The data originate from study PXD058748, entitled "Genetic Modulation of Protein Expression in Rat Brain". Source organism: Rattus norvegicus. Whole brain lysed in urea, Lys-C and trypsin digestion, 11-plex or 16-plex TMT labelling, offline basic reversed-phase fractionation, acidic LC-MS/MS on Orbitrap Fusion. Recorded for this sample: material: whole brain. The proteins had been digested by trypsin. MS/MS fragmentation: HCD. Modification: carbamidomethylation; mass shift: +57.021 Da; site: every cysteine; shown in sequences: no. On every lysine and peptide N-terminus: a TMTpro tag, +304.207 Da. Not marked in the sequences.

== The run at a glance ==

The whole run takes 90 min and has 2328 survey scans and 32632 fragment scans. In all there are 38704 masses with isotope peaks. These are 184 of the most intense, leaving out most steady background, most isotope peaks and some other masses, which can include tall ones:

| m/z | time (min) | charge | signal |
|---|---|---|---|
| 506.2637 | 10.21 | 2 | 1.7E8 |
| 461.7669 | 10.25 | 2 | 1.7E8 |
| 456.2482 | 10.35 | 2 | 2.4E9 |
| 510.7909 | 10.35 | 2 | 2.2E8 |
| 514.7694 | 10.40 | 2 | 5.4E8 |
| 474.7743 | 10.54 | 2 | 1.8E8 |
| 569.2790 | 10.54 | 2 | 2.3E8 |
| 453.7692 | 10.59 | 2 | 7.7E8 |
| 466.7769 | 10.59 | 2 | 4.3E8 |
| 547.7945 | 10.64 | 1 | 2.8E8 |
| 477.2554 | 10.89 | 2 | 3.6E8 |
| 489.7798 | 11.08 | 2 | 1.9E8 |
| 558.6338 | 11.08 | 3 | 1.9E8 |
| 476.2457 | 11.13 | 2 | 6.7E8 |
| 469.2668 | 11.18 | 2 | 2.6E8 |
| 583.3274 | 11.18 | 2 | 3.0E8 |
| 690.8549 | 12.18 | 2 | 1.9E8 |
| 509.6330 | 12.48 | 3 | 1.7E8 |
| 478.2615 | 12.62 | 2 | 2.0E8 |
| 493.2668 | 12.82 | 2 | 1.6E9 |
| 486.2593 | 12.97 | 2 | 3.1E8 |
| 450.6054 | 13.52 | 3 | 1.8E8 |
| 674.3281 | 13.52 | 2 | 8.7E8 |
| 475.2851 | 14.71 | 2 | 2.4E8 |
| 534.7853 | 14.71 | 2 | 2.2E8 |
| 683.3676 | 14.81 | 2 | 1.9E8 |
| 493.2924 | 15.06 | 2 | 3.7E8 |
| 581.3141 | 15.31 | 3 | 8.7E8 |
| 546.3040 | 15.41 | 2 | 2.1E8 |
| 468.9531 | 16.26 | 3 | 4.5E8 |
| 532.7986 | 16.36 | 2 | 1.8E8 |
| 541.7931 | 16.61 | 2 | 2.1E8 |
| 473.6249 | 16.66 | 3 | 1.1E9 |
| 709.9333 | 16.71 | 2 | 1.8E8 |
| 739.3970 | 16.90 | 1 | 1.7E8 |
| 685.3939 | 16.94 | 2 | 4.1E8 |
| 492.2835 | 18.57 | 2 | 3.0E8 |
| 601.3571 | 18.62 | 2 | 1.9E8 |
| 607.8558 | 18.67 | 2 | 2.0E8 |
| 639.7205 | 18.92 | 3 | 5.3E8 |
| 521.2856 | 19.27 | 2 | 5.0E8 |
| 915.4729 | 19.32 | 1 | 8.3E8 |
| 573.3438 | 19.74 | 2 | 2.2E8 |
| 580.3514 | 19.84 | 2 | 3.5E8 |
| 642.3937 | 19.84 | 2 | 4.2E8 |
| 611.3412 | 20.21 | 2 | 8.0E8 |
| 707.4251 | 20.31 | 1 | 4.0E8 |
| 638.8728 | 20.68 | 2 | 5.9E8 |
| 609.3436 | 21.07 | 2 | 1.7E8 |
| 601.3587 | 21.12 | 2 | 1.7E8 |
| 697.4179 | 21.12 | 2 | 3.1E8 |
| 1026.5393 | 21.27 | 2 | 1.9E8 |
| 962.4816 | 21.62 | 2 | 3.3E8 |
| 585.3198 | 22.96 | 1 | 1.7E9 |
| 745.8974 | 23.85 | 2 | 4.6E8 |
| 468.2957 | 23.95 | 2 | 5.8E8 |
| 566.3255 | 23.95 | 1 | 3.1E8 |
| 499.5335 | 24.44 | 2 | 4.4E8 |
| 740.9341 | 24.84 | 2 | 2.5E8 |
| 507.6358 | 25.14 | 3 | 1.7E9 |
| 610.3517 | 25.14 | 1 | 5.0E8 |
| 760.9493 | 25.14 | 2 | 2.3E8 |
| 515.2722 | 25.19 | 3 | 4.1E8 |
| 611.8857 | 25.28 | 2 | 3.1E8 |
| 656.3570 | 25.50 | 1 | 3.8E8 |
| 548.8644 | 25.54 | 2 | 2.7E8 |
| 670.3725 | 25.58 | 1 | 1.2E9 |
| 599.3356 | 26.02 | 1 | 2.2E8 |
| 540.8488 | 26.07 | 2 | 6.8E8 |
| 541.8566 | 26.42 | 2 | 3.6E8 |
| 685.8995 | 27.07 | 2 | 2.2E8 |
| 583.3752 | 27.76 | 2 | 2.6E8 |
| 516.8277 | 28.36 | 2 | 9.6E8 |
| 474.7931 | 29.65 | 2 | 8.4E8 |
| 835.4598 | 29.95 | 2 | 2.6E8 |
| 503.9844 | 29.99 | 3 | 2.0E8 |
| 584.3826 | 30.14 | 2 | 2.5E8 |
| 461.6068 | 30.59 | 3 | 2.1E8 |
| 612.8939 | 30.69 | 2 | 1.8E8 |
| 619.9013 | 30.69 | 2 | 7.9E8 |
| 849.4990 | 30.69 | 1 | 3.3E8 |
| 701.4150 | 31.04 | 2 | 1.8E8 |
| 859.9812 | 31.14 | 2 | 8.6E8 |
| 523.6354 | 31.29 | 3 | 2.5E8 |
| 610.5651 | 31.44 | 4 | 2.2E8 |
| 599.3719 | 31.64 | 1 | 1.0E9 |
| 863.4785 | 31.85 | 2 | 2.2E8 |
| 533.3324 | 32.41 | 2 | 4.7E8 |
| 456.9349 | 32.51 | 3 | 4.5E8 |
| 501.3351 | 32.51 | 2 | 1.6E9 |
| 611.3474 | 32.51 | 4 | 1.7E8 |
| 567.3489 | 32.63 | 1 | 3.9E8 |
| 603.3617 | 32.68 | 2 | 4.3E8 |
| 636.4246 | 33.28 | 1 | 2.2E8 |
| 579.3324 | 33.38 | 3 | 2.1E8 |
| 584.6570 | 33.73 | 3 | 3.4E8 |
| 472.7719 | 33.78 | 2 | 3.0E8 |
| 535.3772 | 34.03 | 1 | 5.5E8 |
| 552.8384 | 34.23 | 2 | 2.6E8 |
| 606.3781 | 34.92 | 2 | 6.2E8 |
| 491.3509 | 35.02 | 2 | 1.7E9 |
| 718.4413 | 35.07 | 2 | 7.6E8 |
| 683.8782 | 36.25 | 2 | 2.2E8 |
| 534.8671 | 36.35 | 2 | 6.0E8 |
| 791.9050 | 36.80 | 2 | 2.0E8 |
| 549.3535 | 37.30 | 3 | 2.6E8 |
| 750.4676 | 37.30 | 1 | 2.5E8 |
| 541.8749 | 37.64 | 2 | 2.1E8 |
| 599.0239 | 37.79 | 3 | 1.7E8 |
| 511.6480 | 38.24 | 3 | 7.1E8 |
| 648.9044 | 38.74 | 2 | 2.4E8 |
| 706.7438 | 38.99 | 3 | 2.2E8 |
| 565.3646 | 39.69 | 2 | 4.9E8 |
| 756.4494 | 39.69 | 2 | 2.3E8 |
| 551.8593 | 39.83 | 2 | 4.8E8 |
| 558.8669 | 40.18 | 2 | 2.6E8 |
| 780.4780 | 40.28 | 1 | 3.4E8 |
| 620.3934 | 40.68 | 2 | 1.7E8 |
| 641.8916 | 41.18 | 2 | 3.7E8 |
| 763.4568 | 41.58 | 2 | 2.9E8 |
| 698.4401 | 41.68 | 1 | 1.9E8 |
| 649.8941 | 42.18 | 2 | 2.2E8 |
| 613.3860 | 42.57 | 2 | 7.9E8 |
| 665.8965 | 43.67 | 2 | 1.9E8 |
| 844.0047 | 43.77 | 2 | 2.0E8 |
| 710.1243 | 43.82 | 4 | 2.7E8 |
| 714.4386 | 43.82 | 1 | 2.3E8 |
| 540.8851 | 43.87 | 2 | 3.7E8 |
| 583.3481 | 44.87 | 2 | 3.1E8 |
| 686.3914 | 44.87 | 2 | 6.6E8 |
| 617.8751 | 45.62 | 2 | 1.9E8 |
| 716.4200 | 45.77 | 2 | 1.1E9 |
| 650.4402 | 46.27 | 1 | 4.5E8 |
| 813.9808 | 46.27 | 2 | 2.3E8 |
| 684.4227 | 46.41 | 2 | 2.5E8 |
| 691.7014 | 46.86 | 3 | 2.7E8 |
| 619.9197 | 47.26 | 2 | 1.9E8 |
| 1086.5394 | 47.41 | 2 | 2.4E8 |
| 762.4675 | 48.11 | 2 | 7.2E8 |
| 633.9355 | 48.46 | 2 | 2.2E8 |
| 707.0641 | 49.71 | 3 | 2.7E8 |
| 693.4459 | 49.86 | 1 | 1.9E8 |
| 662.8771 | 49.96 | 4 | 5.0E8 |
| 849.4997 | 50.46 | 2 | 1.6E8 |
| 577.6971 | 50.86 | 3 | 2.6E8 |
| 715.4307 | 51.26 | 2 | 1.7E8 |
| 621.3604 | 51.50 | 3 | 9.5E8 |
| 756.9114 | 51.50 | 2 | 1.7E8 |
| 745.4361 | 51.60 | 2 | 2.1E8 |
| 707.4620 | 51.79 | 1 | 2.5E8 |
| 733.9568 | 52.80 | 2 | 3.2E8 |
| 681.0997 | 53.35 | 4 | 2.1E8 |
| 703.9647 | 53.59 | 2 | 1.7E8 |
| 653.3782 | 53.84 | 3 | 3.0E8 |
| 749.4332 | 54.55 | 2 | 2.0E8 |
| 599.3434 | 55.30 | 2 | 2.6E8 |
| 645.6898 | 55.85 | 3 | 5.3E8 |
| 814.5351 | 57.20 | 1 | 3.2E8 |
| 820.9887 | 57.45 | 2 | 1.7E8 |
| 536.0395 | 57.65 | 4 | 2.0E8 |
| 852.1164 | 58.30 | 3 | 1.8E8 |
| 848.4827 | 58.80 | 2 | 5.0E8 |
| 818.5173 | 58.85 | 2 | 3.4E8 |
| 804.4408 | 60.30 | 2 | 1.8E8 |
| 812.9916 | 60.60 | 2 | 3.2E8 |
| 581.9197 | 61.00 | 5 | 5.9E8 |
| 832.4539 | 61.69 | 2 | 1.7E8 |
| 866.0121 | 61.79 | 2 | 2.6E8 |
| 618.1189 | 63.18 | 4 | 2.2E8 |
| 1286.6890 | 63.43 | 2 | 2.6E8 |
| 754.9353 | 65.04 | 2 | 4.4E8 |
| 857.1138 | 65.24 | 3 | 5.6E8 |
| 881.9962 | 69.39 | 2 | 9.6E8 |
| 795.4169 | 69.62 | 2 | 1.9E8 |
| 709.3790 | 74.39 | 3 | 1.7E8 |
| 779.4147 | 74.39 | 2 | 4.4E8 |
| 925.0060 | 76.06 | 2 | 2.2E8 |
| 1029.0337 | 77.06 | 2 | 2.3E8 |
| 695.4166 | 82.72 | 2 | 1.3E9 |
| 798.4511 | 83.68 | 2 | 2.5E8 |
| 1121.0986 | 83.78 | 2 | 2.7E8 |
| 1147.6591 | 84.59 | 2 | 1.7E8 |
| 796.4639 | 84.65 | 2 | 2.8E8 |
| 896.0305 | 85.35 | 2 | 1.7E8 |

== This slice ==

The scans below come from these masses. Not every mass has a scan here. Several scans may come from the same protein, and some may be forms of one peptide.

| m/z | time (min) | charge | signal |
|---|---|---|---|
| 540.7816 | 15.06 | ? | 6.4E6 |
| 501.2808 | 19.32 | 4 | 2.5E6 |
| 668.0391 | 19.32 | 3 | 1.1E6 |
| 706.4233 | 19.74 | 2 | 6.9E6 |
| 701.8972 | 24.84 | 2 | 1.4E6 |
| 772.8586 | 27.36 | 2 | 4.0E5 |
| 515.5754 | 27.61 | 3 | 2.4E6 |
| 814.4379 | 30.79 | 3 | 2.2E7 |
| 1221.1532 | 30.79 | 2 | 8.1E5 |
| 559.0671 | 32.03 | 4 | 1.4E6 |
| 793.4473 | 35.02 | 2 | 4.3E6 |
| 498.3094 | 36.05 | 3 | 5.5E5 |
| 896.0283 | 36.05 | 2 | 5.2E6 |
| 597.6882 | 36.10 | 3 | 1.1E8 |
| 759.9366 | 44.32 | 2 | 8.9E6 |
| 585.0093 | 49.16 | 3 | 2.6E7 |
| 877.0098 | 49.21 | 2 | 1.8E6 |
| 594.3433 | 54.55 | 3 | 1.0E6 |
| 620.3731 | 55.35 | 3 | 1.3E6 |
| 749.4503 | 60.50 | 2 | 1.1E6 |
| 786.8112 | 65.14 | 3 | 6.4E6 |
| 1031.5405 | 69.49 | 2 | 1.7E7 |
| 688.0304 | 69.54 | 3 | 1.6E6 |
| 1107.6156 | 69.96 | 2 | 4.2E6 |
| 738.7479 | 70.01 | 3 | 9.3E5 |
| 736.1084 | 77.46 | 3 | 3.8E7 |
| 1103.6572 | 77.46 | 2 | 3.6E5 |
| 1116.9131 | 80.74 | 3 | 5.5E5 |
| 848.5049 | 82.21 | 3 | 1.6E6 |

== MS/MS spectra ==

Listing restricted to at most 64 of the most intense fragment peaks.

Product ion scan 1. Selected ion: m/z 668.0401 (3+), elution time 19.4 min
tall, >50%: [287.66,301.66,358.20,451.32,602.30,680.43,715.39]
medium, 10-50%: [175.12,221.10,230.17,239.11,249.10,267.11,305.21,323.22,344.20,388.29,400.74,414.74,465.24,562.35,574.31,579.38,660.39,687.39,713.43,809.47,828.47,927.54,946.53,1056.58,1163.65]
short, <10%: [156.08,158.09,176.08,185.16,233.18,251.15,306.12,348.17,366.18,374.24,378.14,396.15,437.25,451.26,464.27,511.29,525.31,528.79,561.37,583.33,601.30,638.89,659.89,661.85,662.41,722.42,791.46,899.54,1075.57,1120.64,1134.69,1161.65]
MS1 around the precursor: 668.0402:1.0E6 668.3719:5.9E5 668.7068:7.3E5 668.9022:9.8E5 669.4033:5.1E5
Proposed peptides:
  CHLLVEHETQK 99%
Assignments: 239.11 -> internal EH-CO, 249.10 -> internal EH-H2O, 251.15 -> internal HL, 267.11 -> internal EH, 301.66 -> b2^2, 305.21 -> intact tag, 348.17 -> internal VEH-H2O, 358.20 -> b3^2, 366.18 -> internal VEH, 378.14 -> internal EHE-H2O, 396.15 -> internal EHE, 414.74 -> b4^2, 437.25 -> a1, 451.32 -> y1, 464.27 -> b5^2, 465.24 -> b1, 528.79 -> b6^2, 561.37 -> y2-H2O, 562.35 -> y2-NH3, 574.31 -> a2, 579.38 -> y2, 602.30 -> b2, 661.85 -> b8^2, 662.41 -> y3-H2O, 680.43 -> y3, 687.39 -> a3, 715.39 -> b3, 791.46 -> y4-H2O, 809.47 -> y4, 828.47 -> b4, 899.54 -> a5, 927.54 -> b5, 946.53 -> y5, 1056.58 -> b6, 1075.57 -> y6

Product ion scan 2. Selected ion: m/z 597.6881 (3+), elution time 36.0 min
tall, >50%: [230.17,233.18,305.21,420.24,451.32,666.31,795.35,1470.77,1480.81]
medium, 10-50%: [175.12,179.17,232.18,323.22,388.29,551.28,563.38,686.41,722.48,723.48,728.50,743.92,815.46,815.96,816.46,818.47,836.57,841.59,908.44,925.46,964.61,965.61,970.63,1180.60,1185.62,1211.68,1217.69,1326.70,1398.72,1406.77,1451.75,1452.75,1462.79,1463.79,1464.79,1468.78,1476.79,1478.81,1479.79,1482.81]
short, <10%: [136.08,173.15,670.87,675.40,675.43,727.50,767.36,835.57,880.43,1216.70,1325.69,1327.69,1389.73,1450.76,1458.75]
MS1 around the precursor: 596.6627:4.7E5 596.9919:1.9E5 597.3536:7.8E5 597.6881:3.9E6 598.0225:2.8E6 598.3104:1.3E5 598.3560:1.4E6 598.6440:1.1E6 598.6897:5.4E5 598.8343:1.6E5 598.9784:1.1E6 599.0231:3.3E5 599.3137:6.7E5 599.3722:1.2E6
Proposed peptides:
  DMDELKK 99%
Assignments: 305.21 -> intact tag, 420.24 -> b1, 451.32 -> y1, 551.28 -> b2, 563.38 -> y4^2, 666.31 -> b3, 670.87 -> b6^2, 675.43 -> internal ELK, 686.41 -> y6^2, 767.36 -> a4, 795.35 -> b4, 880.43 -> a5, 908.44 -> b5

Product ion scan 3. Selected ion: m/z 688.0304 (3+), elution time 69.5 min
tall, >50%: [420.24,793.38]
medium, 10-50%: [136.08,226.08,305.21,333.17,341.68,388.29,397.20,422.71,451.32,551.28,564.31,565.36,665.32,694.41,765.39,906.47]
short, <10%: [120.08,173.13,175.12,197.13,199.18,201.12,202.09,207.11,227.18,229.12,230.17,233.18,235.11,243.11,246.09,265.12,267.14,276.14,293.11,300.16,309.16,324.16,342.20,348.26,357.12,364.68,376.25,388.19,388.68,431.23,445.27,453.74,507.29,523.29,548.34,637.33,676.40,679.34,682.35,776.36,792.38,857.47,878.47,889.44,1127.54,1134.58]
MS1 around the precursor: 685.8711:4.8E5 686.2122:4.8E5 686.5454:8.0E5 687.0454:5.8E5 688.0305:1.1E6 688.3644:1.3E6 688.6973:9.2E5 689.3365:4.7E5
Proposed peptides:
  DMNQILDAYENK 99%
Assignments: 136.08 -> Imm-Y, 199.18 -> internal IL-CO, 201.12 -> internal LD-CO, 207.11 -> internal AY-CO, 227.18 -> internal IL, 229.12 -> internal LD, 235.11 -> internal AY, 243.11 -> internal NQ, 246.09 -> internal MN, 265.12 -> internal YE-CO, 293.11 -> internal YE, 300.16 -> internal LDA, 305.21 -> intact tag, 342.20 -> internal ILD, 420.24 -> b1, 451.32 -> y1, 523.29 -> a2, 548.34 -> y2-NH3, 551.28 -> b2, 565.36 -> y2, 637.33 -> a3, 665.32 -> b3, 676.40 -> y3-H2O, 682.35 -> precursor-NH3^3, 694.41 -> y3, 765.39 -> a4, 776.36 -> b4-NH3, 793.38 -> b4, 857.47 -> y4, 878.47 -> a5, 889.44 -> b5-NH3, 906.47 -> b5, 1134.58 -> b7

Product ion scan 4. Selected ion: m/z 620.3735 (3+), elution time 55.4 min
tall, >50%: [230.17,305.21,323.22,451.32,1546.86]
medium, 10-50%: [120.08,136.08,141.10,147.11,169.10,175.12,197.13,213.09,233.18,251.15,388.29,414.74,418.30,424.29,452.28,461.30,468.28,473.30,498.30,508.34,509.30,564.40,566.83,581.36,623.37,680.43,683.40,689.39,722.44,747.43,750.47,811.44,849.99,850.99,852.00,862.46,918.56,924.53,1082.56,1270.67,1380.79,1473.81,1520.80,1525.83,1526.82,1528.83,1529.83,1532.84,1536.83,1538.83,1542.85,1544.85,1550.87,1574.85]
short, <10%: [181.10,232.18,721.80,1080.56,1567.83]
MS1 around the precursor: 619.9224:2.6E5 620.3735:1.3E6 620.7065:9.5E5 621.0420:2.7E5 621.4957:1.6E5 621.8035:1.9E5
Proposed peptides:
  FGYRLPAEGLK 90%
Assignments: 120.08 -> Imm-F, 136.08 -> Imm-Y, 305.21 -> intact tag, 414.74 -> b4^2, 424.29 -> a1, 451.32 -> y1, 452.28 -> b1, 509.30 -> b2, 564.40 -> y2, 750.47 -> y4, 811.44 -> b4-NH3, 918.56 -> y6, 924.53 -> b5-NH3

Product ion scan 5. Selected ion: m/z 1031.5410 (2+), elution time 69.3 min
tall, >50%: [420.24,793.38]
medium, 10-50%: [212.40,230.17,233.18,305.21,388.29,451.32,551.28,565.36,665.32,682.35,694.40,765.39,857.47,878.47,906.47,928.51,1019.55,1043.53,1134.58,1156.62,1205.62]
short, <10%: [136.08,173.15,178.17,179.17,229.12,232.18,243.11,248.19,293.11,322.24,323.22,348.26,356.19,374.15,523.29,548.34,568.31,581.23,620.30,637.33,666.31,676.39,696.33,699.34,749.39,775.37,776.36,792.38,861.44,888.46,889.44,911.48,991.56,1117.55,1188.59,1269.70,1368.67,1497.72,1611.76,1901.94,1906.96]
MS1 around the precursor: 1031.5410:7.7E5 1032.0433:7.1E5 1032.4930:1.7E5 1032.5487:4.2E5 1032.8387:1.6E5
Same neutral mass as scan 3, in a different charge state and at about the same time. Recurring here: scan 3's b3, b4, b5, b7, y1, y2, y3 and y4.
Proposed peptides:
  DMNQILDAYENK 99%
Assignments: 136.08 -> Imm-Y, 229.12 -> internal LD, 243.11 -> internal NQ, 293.11 -> internal YE, 305.21 -> intact tag, 356.19 -> internal NQI, 374.15 -> internal MNQ, 420.24 -> b1, 451.32 -> y1, 523.29 -> a2, 548.34 -> y2-NH3, 551.28 -> b2, 565.36 -> y2, 637.33 -> a3, 665.32 -> b3, 676.39 -> y3-H2O, 694.40 -> y3, 765.39 -> a4, 775.37 -> b4-H2O, 776.36 -> b4-NH3, 793.38 -> b4, 857.47 -> y4, 878.47 -> a5, 888.46 -> b5-H2O, 889.44 -> b5-NH3, 906.47 -> b5, 911.48 -> y5-NH3, 928.51 -> y5, 991.56 -> a6, 1019.55 -> b6, 1043.53 -> y6, 1117.55 -> b7-NH3, 1134.58 -> b7, 1156.62 -> y7, 1188.59 -> b8-NH3, 1205.62 -> b8, 1269.70 -> y8, 1368.67 -> b9, 1497.72 -> b10, 1611.76 -> b11

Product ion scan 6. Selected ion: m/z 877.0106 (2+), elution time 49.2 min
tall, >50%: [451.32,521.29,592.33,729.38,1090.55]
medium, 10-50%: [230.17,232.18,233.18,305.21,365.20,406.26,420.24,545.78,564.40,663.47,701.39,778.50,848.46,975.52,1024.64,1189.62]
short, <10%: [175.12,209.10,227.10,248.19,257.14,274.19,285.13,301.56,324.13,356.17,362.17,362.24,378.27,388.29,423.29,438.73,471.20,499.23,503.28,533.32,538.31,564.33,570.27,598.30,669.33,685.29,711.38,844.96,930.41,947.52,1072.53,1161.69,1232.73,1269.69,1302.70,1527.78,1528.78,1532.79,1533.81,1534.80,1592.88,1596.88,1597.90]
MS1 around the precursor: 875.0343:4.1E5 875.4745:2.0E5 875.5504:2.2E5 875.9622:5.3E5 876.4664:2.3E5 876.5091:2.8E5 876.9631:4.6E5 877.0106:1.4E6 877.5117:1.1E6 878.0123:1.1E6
Proposed peptides:
  TDAHFVDVIK 99%
Assignments: 209.10 -> internal AH, 257.14 -> internal HF-CO, 285.13 -> internal HF, 305.21 -> intact tag, 324.13 -> internal DAH, 356.17 -> internal AHF, 362.17 -> internal FVD, 378.27 -> a1, 406.26 -> b1, 438.73 -> b5^2, 451.32 -> y1, 471.20 -> internal DAHF, 499.23 -> internal HFVD, 503.28 -> b2-H2O, 521.29 -> b2, 545.78 -> b7^2, 564.33 -> a3, 564.40 -> y2, 592.33 -> b3, 663.47 -> y3, 701.39 -> a4, 711.38 -> b4-H2O, 729.38 -> b4, 778.50 -> y4, 947.52 -> a6, 975.52 -> b6, 1024.64 -> y6, 1072.53 -> b7-H2O, 1090.55 -> b7, 1161.69 -> y7, 1189.62 -> b8, 1232.73 -> y8, 1302.70 -> b9

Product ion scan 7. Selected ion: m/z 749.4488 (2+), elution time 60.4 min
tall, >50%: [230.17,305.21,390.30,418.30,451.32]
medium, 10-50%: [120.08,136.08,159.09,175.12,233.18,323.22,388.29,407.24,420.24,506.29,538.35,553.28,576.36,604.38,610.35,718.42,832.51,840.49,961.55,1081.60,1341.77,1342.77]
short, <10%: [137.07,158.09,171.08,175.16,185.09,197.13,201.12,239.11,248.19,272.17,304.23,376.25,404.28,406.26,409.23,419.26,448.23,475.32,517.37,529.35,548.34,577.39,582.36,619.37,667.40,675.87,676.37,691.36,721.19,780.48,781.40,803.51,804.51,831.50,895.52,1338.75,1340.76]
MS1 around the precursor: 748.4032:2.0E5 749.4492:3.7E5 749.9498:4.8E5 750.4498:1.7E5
Proposed peptides:
  LWNLESK 85%
Assignments: 159.09 -> Imm-W, 305.21 -> intact tag, 390.30 -> a1, 418.30 -> b1, 451.32 -> y1, 538.35 -> y2, 604.38 -> b2, 667.40 -> y3, 718.42 -> b3, 780.48 -> y4, 803.51 -> a4, 831.50 -> b4

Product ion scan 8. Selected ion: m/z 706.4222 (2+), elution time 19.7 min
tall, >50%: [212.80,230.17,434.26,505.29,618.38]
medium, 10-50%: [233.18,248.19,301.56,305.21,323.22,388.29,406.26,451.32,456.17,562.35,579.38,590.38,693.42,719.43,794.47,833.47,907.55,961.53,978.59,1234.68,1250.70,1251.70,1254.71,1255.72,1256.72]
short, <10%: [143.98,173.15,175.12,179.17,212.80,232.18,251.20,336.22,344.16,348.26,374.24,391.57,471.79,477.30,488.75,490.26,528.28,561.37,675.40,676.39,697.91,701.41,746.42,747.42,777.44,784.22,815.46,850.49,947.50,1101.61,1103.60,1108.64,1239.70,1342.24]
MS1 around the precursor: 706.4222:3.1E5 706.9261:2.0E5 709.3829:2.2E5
Proposed peptides:
  EALTNQK 99%
Assignments: 305.21 -> intact tag, 344.16 -> internal TNQ, 406.26 -> a1, 434.26 -> b1, 451.32 -> y1, 477.30 -> a2, 505.29 -> b2, 561.37 -> y2-H2O, 562.35 -> y2-NH3, 579.38 -> y2, 590.38 -> a3, 618.38 -> b3, 676.39 -> y3-NH3, 693.42 -> y3, 697.91 -> precursor-NH3^2, 701.41 -> b4-H2O, 719.43 -> b4, 777.44 -> y4-NH3, 794.47 -> y4, 815.46 -> b5-H2O, 833.47 -> b5, 907.55 -> y5, 961.53 -> b6, 978.59 -> y6

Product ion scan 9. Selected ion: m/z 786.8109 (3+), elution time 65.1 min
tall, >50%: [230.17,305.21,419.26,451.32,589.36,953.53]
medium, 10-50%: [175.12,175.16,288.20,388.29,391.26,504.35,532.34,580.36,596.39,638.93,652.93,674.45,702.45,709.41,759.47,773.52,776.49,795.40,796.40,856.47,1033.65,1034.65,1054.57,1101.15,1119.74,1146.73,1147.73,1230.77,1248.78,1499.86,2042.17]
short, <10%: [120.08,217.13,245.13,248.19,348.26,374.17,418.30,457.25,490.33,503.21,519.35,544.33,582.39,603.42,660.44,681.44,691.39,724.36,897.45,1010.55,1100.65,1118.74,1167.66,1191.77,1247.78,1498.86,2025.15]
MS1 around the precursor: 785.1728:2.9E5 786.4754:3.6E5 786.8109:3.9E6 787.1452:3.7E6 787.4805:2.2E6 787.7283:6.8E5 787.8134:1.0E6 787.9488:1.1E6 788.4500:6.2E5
Proposed peptides:
  NLGIGKITPFEEK 99%
Assignments: 120.08 -> Imm-F, 217.13 -> internal PF-CO, 245.13 -> internal PF, 305.21 -> intact tag, 374.17 -> internal PFE, 391.26 -> a1, 419.26 -> b1, 451.32 -> y1, 490.33 -> internal GK, 503.21 -> internal PFEE, 504.35 -> a2, 532.34 -> b2, 580.36 -> y2, 589.36 -> b3, 596.39 -> b6^2, 603.42 -> internal IGK, 652.93 -> b7^2, 660.44 -> internal GIGK, 674.45 -> a4, 691.39 -> y3-H2O, 702.45 -> b4, 709.41 -> y3, 759.47 -> b5, 856.47 -> y4, 953.53 -> y5, 1054.57 -> y6, 1167.66 -> y7, 1191.77 -> b6

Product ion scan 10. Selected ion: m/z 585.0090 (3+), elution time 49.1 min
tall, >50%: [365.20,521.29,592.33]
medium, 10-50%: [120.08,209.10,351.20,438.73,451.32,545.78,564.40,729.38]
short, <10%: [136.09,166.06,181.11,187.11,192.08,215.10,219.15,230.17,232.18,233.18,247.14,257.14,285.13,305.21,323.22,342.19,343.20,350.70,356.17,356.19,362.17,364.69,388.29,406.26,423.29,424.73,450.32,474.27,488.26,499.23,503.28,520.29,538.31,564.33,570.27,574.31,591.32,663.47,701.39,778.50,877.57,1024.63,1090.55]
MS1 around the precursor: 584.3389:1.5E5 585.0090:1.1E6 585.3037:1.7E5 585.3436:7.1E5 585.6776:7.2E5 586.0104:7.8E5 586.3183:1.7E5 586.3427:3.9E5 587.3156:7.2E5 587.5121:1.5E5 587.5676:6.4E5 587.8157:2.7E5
Same neutral mass as scan 6, in a different charge state and at about the same time. Shared peaks include scan 6's b5^2, b7, b7^2, y1, y2, y3, y4 and y6.
Proposed peptides:
  TDAHFVDVIK 99%
Assignments: 120.08 -> Imm-F, 181.11 -> internal AH-CO, 187.11 -> internal VD-CO, 209.10 -> internal AH, 215.10 -> internal VD, 219.15 -> internal FV-CO, 247.14 -> internal FV, 257.14 -> internal HF-CO, 285.13 -> internal HF, 305.21 -> intact tag, 356.17 -> internal AHF, 356.19 -> b4-H2O^2, 362.17 -> internal FVD, 365.20 -> b4^2, 406.26 -> b1, 438.73 -> b5^2, 451.32 -> y1, 488.26 -> b6^2, 499.23 -> internal HFVD, 503.28 -> b2-H2O, 521.29 -> b2, 545.78 -> b7^2, 564.33 -> a3, 564.40 -> y2, 574.31 -> b3-H2O, 592.33 -> b3, 663.47 -> y3, 701.39 -> a4, 729.38 -> b4, 778.50 -> y4, 877.57 -> y5, 1024.63 -> y6, 1090.55 -> b7

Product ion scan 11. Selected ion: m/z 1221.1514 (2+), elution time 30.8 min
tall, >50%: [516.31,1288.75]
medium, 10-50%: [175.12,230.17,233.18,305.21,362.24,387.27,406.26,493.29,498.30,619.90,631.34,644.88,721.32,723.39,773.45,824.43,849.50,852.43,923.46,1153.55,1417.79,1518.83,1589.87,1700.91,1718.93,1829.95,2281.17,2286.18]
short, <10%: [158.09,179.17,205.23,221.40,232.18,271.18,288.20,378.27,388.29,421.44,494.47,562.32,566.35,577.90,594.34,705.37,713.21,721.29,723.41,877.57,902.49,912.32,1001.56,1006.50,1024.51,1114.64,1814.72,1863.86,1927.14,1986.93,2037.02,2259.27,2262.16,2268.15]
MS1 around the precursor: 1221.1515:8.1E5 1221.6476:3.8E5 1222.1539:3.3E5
Proposed peptides:
  TSTEEATEPQKDEVLR 99%
Assignments: 158.09 -> y1-NH3, 175.12 -> y1, 271.18 -> y2-NH3, 288.20 -> y2, 305.21 -> intact tag, 378.27 -> a1, 387.27 -> y3, 406.26 -> b1, 493.29 -> b2, 498.30 -> y4-H2O, 516.31 -> y4, 566.35 -> a3, 594.34 -> b3, 631.34 -> y5, 644.88 -> y8^2, 705.37 -> b4-H2O, 723.39 -> b4, 773.45 -> internal PQKD, 824.43 -> a5, 852.43 -> b5, 902.49 -> internal PQKDE, 923.46 -> b6, 1001.56 -> internal PQKDEV, 1006.50 -> b7-H2O, 1024.51 -> b7, 1153.55 -> b8, 1288.75 -> y8, 1417.79 -> y9, 1518.83 -> y10, 1589.87 -> y11, 1700.91 -> y12-H2O, 1718.93 -> y12, 1829.95 -> y13-H2O, 2037.02 -> b13-H2O

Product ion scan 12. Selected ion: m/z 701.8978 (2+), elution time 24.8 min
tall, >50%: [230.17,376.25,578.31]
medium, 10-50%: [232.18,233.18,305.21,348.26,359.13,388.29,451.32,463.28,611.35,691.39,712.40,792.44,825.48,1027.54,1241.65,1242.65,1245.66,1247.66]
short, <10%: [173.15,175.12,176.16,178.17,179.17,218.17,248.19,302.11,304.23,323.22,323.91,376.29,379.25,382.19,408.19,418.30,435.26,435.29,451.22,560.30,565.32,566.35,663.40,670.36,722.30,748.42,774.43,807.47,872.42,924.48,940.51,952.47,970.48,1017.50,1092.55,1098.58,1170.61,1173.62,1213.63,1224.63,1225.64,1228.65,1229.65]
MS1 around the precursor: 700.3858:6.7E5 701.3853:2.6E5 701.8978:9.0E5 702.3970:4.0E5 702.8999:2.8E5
Proposed peptides:
  ASDLTCK 99%
Assignments: 305.21 -> intact tag, 348.26 -> a1, 376.25 -> b1, 435.29 -> a2, 451.32 -> y1, 463.28 -> b2, 560.30 -> b3-H2O, 578.31 -> b3, 611.35 -> y2, 663.40 -> a4, 691.39 -> b4, 712.40 -> y3, 774.43 -> b5-H2O, 792.44 -> b5, 807.47 -> y4-H2O, 825.48 -> y4, 924.48 -> a6, 940.51 -> y5, 952.47 -> b6, 1027.54 -> y6

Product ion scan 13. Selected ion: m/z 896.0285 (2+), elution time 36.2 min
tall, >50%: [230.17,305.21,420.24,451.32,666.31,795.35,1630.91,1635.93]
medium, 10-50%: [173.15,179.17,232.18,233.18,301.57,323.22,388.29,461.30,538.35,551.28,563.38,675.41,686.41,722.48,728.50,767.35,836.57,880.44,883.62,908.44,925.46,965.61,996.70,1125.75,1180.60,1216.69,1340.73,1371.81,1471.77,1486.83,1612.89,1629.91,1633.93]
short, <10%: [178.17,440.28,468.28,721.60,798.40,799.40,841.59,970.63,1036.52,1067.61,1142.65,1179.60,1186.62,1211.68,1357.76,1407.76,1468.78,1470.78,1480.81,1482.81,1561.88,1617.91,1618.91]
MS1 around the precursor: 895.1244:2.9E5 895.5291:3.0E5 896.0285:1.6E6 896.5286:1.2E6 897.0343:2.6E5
Same neutral mass as scan 2, in a different charge state and at about the same time. The peaks in common include scan 2's b1, b2, b3, b4, b5, y1, y4^2 and y6^2.
Proposed peptides:
  DMDELKK 99%
Assignments: 305.21 -> intact tag, 420.24 -> b1, 451.32 -> y1, 551.28 -> b2, 563.38 -> y4^2, 666.31 -> b3, 686.41 -> y6^2, 767.35 -> a4, 795.35 -> b4, 880.44 -> a5, 883.62 -> y2, 908.44 -> b5, 996.70 -> y3, 1125.75 -> y4, 1340.73 -> b6, 1371.81 -> y6

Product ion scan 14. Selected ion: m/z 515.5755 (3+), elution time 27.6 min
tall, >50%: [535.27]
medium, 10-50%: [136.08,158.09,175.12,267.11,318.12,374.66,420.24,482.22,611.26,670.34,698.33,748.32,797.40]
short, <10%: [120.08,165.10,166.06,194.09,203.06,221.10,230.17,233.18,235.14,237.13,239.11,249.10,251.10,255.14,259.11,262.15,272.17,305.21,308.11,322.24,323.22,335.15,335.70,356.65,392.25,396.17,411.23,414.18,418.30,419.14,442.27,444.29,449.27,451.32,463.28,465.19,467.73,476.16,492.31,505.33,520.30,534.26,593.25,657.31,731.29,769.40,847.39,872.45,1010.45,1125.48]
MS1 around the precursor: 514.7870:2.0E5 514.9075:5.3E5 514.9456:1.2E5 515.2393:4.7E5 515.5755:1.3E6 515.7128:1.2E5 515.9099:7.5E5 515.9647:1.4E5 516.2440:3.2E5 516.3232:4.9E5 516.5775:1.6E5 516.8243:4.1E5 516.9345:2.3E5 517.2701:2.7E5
Proposed peptides:
  DDYVHEFCR 99%
Assignments: 120.08 -> Imm-F, 136.08 -> Imm-Y, 158.09 -> y1-NH3, 175.12 -> y1, 237.13 -> internal VH, 239.11 -> internal HE-CO, 249.10 -> internal HE-H2O, 267.11 -> internal HE, 305.21 -> intact tag, 308.11 -> internal FC, 318.12 -> y2-NH3, 335.15 -> y2, 374.66 -> y5^2, 392.25 -> a1, 396.17 -> internal HEF-H2O, 414.18 -> internal HEF, 420.24 -> b1, 465.19 -> y3-NH3, 467.73 -> b5^2, 482.22 -> y3, 535.27 -> b2, 593.25 -> y4-H2O, 611.26 -> y4, 670.34 -> a3, 698.33 -> b3, 731.29 -> y5-NH3, 748.32 -> y5, 769.40 -> a4, 797.40 -> b4, 847.39 -> y6, 1010.45 -> y7, 1125.48 -> y8

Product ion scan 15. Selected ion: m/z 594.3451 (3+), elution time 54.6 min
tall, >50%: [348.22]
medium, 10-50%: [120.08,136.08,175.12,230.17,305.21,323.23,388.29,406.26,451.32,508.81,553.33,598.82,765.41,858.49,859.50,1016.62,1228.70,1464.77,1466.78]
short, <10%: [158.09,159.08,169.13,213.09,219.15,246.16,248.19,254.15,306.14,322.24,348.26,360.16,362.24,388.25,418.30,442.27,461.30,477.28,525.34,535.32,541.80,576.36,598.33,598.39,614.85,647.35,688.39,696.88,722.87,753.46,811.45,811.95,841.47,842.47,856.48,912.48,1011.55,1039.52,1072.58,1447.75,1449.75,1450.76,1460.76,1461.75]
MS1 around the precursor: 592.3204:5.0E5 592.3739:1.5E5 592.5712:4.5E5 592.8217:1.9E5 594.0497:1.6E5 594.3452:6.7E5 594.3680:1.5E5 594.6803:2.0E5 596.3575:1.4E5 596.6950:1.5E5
Proposed peptides:
  TFPDFVYKR 99%
Assignments: 120.08 -> Imm-F, 136.08 -> Imm-Y, 158.09 -> y1-NH3, 175.12 -> y1, 305.21 -> intact tag, 360.16 -> internal FPD, 406.26 -> b1, 508.81 -> y5^2, 525.34 -> a2, 535.32 -> b2-H2O, 553.33 -> b2, 614.85 -> y7^2, 688.39 -> y8^2, 753.46 -> y3-NH3, 765.41 -> b4, 912.48 -> b5, 1011.55 -> b6, 1016.62 -> y5, 1228.70 -> y7

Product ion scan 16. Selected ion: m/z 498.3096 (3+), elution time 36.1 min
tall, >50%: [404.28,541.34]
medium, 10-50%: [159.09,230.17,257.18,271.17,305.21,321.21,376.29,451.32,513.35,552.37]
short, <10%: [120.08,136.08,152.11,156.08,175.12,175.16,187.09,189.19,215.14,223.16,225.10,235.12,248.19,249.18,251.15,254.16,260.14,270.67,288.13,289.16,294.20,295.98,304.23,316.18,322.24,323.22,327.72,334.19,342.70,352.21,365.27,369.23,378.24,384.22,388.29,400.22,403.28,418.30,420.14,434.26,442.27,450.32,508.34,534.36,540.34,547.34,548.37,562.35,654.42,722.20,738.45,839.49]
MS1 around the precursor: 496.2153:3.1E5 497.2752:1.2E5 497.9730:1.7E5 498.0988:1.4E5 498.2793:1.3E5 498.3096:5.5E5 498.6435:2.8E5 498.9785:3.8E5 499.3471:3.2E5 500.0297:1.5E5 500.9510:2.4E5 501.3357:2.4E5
Proposed peptides:
  VHLTWTK 85%
Assignments: 159.09 -> Imm-W, 215.14 -> internal LT, 223.16 -> internal HL-CO, 251.15 -> internal HL, 260.14 -> internal TW-CO, 271.17 -> b2^2, 288.13 -> internal TW, 305.21 -> intact tag, 327.72 -> b3^2, 369.23 -> b4-H2O^2, 376.29 -> a1, 378.24 -> b4^2, 404.28 -> b1, 451.32 -> y1, 513.35 -> a2, 534.36 -> y2-H2O, 541.34 -> b2, 552.37 -> y2, 654.42 -> b3, 738.45 -> y3, 839.49 -> y4

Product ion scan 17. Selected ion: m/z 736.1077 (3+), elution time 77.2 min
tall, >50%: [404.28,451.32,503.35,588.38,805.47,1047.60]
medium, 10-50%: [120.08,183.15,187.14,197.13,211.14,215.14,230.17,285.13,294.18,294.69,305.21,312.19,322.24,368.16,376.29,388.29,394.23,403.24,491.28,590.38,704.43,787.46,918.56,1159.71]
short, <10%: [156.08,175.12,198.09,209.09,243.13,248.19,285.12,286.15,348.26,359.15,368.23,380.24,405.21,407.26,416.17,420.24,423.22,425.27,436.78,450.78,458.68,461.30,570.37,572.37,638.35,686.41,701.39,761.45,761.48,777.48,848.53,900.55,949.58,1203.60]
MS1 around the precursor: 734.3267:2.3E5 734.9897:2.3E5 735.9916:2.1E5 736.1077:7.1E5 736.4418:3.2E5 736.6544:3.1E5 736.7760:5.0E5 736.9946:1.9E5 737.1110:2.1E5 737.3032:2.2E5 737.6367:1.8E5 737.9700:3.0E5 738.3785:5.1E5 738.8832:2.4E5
Proposed peptides:
  VVSNTIEPLTLFHK 99%
Assignments: 120.08 -> Imm-F, 183.15 -> internal PL-CO, 187.14 -> internal TI-CO, 197.13 -> internal TI-H2O, 211.14 -> internal PL, 215.14 -> internal TI, 243.13 -> internal IE, 285.13 -> internal FH, 294.18 -> internal PLT-H2O, 294.69 -> y2^2, 305.21 -> intact tag, 312.19 -> internal PLT, 368.23 -> y3^2, 376.29 -> a1, 404.28 -> b1, 425.27 -> internal PLTL, 451.32 -> y1, 503.35 -> b2, 570.37 -> y2-H2O, 572.37 -> b3-H2O, 588.38 -> y2, 590.38 -> b3, 686.41 -> b4-H2O, 704.43 -> b4, 777.48 -> a5, 787.46 -> b5-H2O, 805.47 -> b5, 848.53 -> y4, 900.55 -> b6-H2O, 918.56 -> b6, 949.58 -> y5, 1047.60 -> b7, 1159.71 -> y7

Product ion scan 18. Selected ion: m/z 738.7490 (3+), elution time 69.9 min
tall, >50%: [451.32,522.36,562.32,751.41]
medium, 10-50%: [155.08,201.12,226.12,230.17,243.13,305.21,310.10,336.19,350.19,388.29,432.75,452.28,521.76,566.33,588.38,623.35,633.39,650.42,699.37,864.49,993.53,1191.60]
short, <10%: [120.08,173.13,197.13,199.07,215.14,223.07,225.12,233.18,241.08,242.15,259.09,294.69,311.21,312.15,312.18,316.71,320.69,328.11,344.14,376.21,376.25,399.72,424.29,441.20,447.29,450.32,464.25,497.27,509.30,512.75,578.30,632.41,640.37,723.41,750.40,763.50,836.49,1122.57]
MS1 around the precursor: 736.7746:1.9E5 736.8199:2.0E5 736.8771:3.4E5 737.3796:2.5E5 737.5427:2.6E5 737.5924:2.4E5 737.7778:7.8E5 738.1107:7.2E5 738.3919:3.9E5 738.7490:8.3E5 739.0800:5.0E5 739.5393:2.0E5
Proposed peptides:
  FGGGQLEESLELQAK 99%
Assignments: 120.08 -> Imm-F, 173.13 -> internal SL-CO, 201.12 -> internal SL, 215.14 -> internal LE-CO, 225.12 -> internal LE-H2O, 241.08 -> internal EE-H2O, 242.15 -> internal QL, 243.13 -> internal LE, 259.09 -> internal EE, 305.21 -> intact tag, 424.29 -> a1, 451.32 -> y1, 452.28 -> b1, 509.30 -> b2, 522.36 -> y2, 566.33 -> b3, 623.35 -> b4, 632.41 -> y3-H2O, 633.39 -> y3-NH3, 650.42 -> y3, 723.41 -> y10-H2O^2, 751.41 -> b5, 763.50 -> y4, 836.49 -> a6, 864.49 -> b6, 993.53 -> b7, 1122.57 -> b8, 1191.60 -> b9-H2O

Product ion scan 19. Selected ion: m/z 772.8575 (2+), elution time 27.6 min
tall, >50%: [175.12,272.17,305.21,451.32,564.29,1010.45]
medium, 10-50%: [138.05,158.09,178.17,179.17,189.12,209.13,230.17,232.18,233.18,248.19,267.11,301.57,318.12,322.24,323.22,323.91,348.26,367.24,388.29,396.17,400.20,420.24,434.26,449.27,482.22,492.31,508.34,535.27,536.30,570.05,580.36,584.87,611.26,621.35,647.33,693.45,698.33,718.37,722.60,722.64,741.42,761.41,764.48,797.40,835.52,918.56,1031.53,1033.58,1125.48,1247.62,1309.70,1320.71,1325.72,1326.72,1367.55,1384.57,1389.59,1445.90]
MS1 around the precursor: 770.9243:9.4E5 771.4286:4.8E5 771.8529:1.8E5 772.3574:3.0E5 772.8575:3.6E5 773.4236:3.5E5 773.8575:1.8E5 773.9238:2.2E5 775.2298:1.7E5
The same neutral mass as scan 14, in a different charge state and at about the same time. Recurring here: that scan's b2, b3, b4, y1, y3, y4, y7 and y8.
Proposed peptides:
  DDYVHEFCR 99%
Assignments: 158.09 -> y1-NH3, 175.12 -> y1, 305.21 -> intact tag, 318.12 -> y2-NH3, 400.20 -> internal YVH, 420.24 -> b1, 482.22 -> y3, 535.27 -> b2, 611.26 -> y4, 698.33 -> b3, 797.40 -> b4, 1010.45 -> y7, 1125.48 -> y8

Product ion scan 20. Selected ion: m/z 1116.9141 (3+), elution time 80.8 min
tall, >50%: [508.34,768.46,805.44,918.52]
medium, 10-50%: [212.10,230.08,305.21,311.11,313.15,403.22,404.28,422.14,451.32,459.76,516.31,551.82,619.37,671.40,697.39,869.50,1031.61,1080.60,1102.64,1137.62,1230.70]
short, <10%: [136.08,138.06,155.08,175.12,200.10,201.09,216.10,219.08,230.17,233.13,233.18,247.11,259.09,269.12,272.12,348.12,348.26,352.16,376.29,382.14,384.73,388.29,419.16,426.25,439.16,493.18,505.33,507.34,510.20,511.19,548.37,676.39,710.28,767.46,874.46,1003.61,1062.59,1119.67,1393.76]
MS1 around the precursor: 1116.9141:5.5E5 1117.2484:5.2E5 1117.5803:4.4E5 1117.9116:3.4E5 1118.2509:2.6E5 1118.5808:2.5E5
Proposed peptides:
  VTNGELLAQYM[+15.9949]AEAASELGPNTPYGK 99%
Assignments: 136.08 -> Imm-Y, 155.08 -> internal GP, 200.10 -> internal AQ, 201.09 -> internal AE, 212.10 -> internal PN, 216.10 -> internal TN, 219.08 -> internal M[+15.9949]A, 269.12 -> internal GPN, 272.12 -> internal AEA, 305.21 -> intact tag, 311.11 -> internal YM[+15.9949], 313.15 -> internal PNT, 348.12 -> internal M[+15.9949]AE, 376.29 -> a1, 382.14 -> internal YM[+15.9949]A, 384.73 -> y4^2, 404.28 -> b1, 419.16 -> internal M[+15.9949]AEA, 426.25 -> y5-H2O^2, 439.16 -> internal QYM[+15.9949], 451.32 -> y1, 505.33 -> b2, 508.34 -> y2, 510.20 -> internal AQYM[+15.9949], 511.19 -> internal YM[+15.9949]AE, 619.37 -> b3, 671.40 -> y3, 676.39 -> b4, 768.46 -> y4, 805.44 -> b5, 869.50 -> y5, 918.52 -> b6, 1003.61 -> a7, 1031.61 -> b7, 1062.59 -> y7-H2O, 1080.60 -> y7, 1102.64 -> b8, 1137.62 -> y8, 1230.70 -> b9, 1393.76 -> b10

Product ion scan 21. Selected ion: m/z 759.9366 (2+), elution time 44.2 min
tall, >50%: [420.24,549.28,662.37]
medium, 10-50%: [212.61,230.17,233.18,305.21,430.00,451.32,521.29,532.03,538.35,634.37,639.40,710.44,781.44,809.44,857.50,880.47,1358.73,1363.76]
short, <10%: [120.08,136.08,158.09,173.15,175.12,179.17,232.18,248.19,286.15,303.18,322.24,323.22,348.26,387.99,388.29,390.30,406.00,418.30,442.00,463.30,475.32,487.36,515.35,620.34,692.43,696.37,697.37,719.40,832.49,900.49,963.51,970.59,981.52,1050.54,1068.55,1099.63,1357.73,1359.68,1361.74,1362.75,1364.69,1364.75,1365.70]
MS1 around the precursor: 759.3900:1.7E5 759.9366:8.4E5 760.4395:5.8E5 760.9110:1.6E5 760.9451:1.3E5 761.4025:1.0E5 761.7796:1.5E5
Proposed peptides:
  DEIFATSK 99%
Assignments: 120.08 -> Imm-F, 305.21 -> intact tag, 420.24 -> b1, 451.32 -> y1, 521.29 -> a2, 538.35 -> y2, 549.28 -> b2, 634.37 -> a3, 639.40 -> y3, 662.37 -> b3, 692.43 -> y4-H2O, 710.44 -> y4, 781.44 -> a4, 809.44 -> b4, 857.50 -> y5, 880.47 -> b5, 963.51 -> b6-H2O, 970.59 -> y6, 981.52 -> b6, 1050.54 -> b7-H2O, 1068.55 -> b7, 1099.63 -> y7

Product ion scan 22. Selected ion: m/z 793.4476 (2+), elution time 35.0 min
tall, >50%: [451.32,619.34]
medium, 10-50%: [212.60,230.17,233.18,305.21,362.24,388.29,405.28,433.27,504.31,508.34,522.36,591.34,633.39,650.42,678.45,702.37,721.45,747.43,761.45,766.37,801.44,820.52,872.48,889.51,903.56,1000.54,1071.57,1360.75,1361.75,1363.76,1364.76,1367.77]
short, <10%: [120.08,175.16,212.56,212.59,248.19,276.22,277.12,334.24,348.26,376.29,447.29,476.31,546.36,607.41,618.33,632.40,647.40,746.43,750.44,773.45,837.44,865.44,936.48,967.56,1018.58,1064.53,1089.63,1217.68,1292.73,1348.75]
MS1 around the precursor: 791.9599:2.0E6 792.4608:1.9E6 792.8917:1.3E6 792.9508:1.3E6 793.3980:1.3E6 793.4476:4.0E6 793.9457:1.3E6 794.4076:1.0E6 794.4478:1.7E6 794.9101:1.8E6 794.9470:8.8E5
Proposed peptides:
  GAADM[+15.9949]VAQAK 99%
Assignments: 305.21 -> intact tag, 334.24 -> a1, 362.24 -> b1, 405.28 -> a2, 433.27 -> b2, 451.32 -> y1, 476.31 -> a3, 504.31 -> b3, 522.36 -> y2, 591.34 -> a4, 619.34 -> b4, 632.40 -> y3-H2O, 633.39 -> y3-NH3, 650.42 -> y3, 702.37 -> b5-CH4SO, 721.45 -> y4, 761.45 -> precursor-CH4SO^2, 766.37 -> b5, 801.44 -> b6-CH4SO, 820.52 -> y5, 837.44 -> a6, 865.44 -> b6, 872.48 -> b7-CH4SO, 903.56 -> y6-CH4SO, 936.48 -> b7, 967.56 -> y6, 1000.54 -> b8-CH4SO, 1018.58 -> y7-CH4SO, 1064.53 -> b8, 1071.57 -> b9-CH4SO, 1089.63 -> y8-CH4SO

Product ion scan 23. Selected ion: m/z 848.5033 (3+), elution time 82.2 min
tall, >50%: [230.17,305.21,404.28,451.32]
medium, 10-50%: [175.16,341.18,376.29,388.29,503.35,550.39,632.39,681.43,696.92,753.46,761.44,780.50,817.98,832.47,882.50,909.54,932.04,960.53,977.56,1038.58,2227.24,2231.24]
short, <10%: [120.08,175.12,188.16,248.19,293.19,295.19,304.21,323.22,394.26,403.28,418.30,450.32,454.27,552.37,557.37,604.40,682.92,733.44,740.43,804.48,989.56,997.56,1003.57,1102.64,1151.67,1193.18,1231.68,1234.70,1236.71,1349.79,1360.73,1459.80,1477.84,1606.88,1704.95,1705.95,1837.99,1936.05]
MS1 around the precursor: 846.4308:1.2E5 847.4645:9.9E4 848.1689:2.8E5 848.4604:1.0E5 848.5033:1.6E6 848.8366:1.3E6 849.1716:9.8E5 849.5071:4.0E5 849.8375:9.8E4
Proposed peptides:
  VVEEAQKLEEVMVK 99%
Assignments: 305.21 -> intact tag, 376.29 -> a1, 404.28 -> b1, 451.32 -> y1, 503.35 -> b2, 550.39 -> y2, 604.40 -> a3, 632.39 -> b3, 681.43 -> y3, 696.92 -> b7^2, 733.44 -> a4, 753.46 -> b8^2, 761.44 -> b4, 780.50 -> y4, 804.48 -> a5, 817.98 -> b9^2, 832.47 -> b5, 882.50 -> b10^2, 909.54 -> y5, 932.04 -> b11^2, 960.53 -> b6, 997.56 -> b12^2, 1038.58 -> y6, 1151.67 -> y7

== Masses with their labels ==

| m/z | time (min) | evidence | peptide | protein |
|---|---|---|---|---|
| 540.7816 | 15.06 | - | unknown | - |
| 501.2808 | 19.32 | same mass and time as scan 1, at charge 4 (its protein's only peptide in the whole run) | CHLLVEHETQK | Slk (or a close relative) (rests on one peptide) |
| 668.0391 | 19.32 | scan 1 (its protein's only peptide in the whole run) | CHLLVEHETQK | Slk (or a close relative) (rests on one peptide) |
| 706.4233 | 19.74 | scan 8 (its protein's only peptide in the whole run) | EALTNQK | Mark4 (rests on one peptide) |
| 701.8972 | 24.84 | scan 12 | ASDLTCK | Pars2 |
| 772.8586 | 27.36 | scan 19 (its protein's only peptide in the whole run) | DDYVHEFCR | Nae1 (rests on one peptide) |
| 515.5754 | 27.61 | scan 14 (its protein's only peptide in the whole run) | DDYVHEFCR | Nae1 (rests on one peptide) |
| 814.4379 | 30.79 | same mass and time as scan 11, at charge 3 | TSTEEATEPQKDEVLR | Map1a |
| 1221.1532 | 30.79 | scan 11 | TSTEEATEPQKDEVLR | Map1a |
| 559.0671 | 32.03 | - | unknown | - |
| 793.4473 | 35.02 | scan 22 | GAADM[+15.9949]VAQAK | Dpysl4 |
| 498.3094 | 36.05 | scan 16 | VHLTWTK | Slc12a5 |
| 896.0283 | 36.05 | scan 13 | DMDELKK | Atp1a1 |
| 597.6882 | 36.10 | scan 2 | DMDELKK | Atp1a1 |
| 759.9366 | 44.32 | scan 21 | DEIFATSK | Myh11 |
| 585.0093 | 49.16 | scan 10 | TDAHFVDVIK | Adcy9 |
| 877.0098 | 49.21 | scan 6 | TDAHFVDVIK | Adcy9 |
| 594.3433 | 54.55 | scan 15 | TFPDFVYKR | Dpysl4 |
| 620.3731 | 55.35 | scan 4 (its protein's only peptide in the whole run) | FGYRLPAEGLK | Rnf13 (rests on one peptide) |
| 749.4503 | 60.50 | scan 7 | LWNLESK | Strn |
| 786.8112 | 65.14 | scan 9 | NLGIGKITPFEEK | Mdh2 |
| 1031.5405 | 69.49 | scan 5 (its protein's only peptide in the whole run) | DMNQILDAYENK | Wars1 (rests on one peptide) |
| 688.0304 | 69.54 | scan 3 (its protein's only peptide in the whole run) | DMNQILDAYENK | Wars1 (rests on one peptide) |
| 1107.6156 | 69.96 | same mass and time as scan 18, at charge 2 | FGGGQLEESLELQAK | Mars1 |
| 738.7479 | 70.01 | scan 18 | FGGGQLEESLELQAK | Mars1 |
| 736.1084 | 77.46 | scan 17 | VVSNTIEPLTLFHK | Map1a |
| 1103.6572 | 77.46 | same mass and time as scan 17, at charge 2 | VVSNTIEPLTLFHK | Map1a |
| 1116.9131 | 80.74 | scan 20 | VTNGELLAQYM[+15.9949]AEAASELGPNTPYGK | Sh3glb2 |
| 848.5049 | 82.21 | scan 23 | VVEEAQKLEEVMVK | Cttnbp2 |

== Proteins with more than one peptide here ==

- Scans 11 and 17: 2 peptides of Microtubule-associated protein 1A (Map1a, P34926). These scans cover residues 179-192 and 1112-1127 of its 2774 residues.
- Scans 15 and 22: 2 peptides of Dihydropyrimidinase-related protein 4 (Dpysl4, Q62951). These scans cover residues 251-260 and 465-473 of its 564 residues.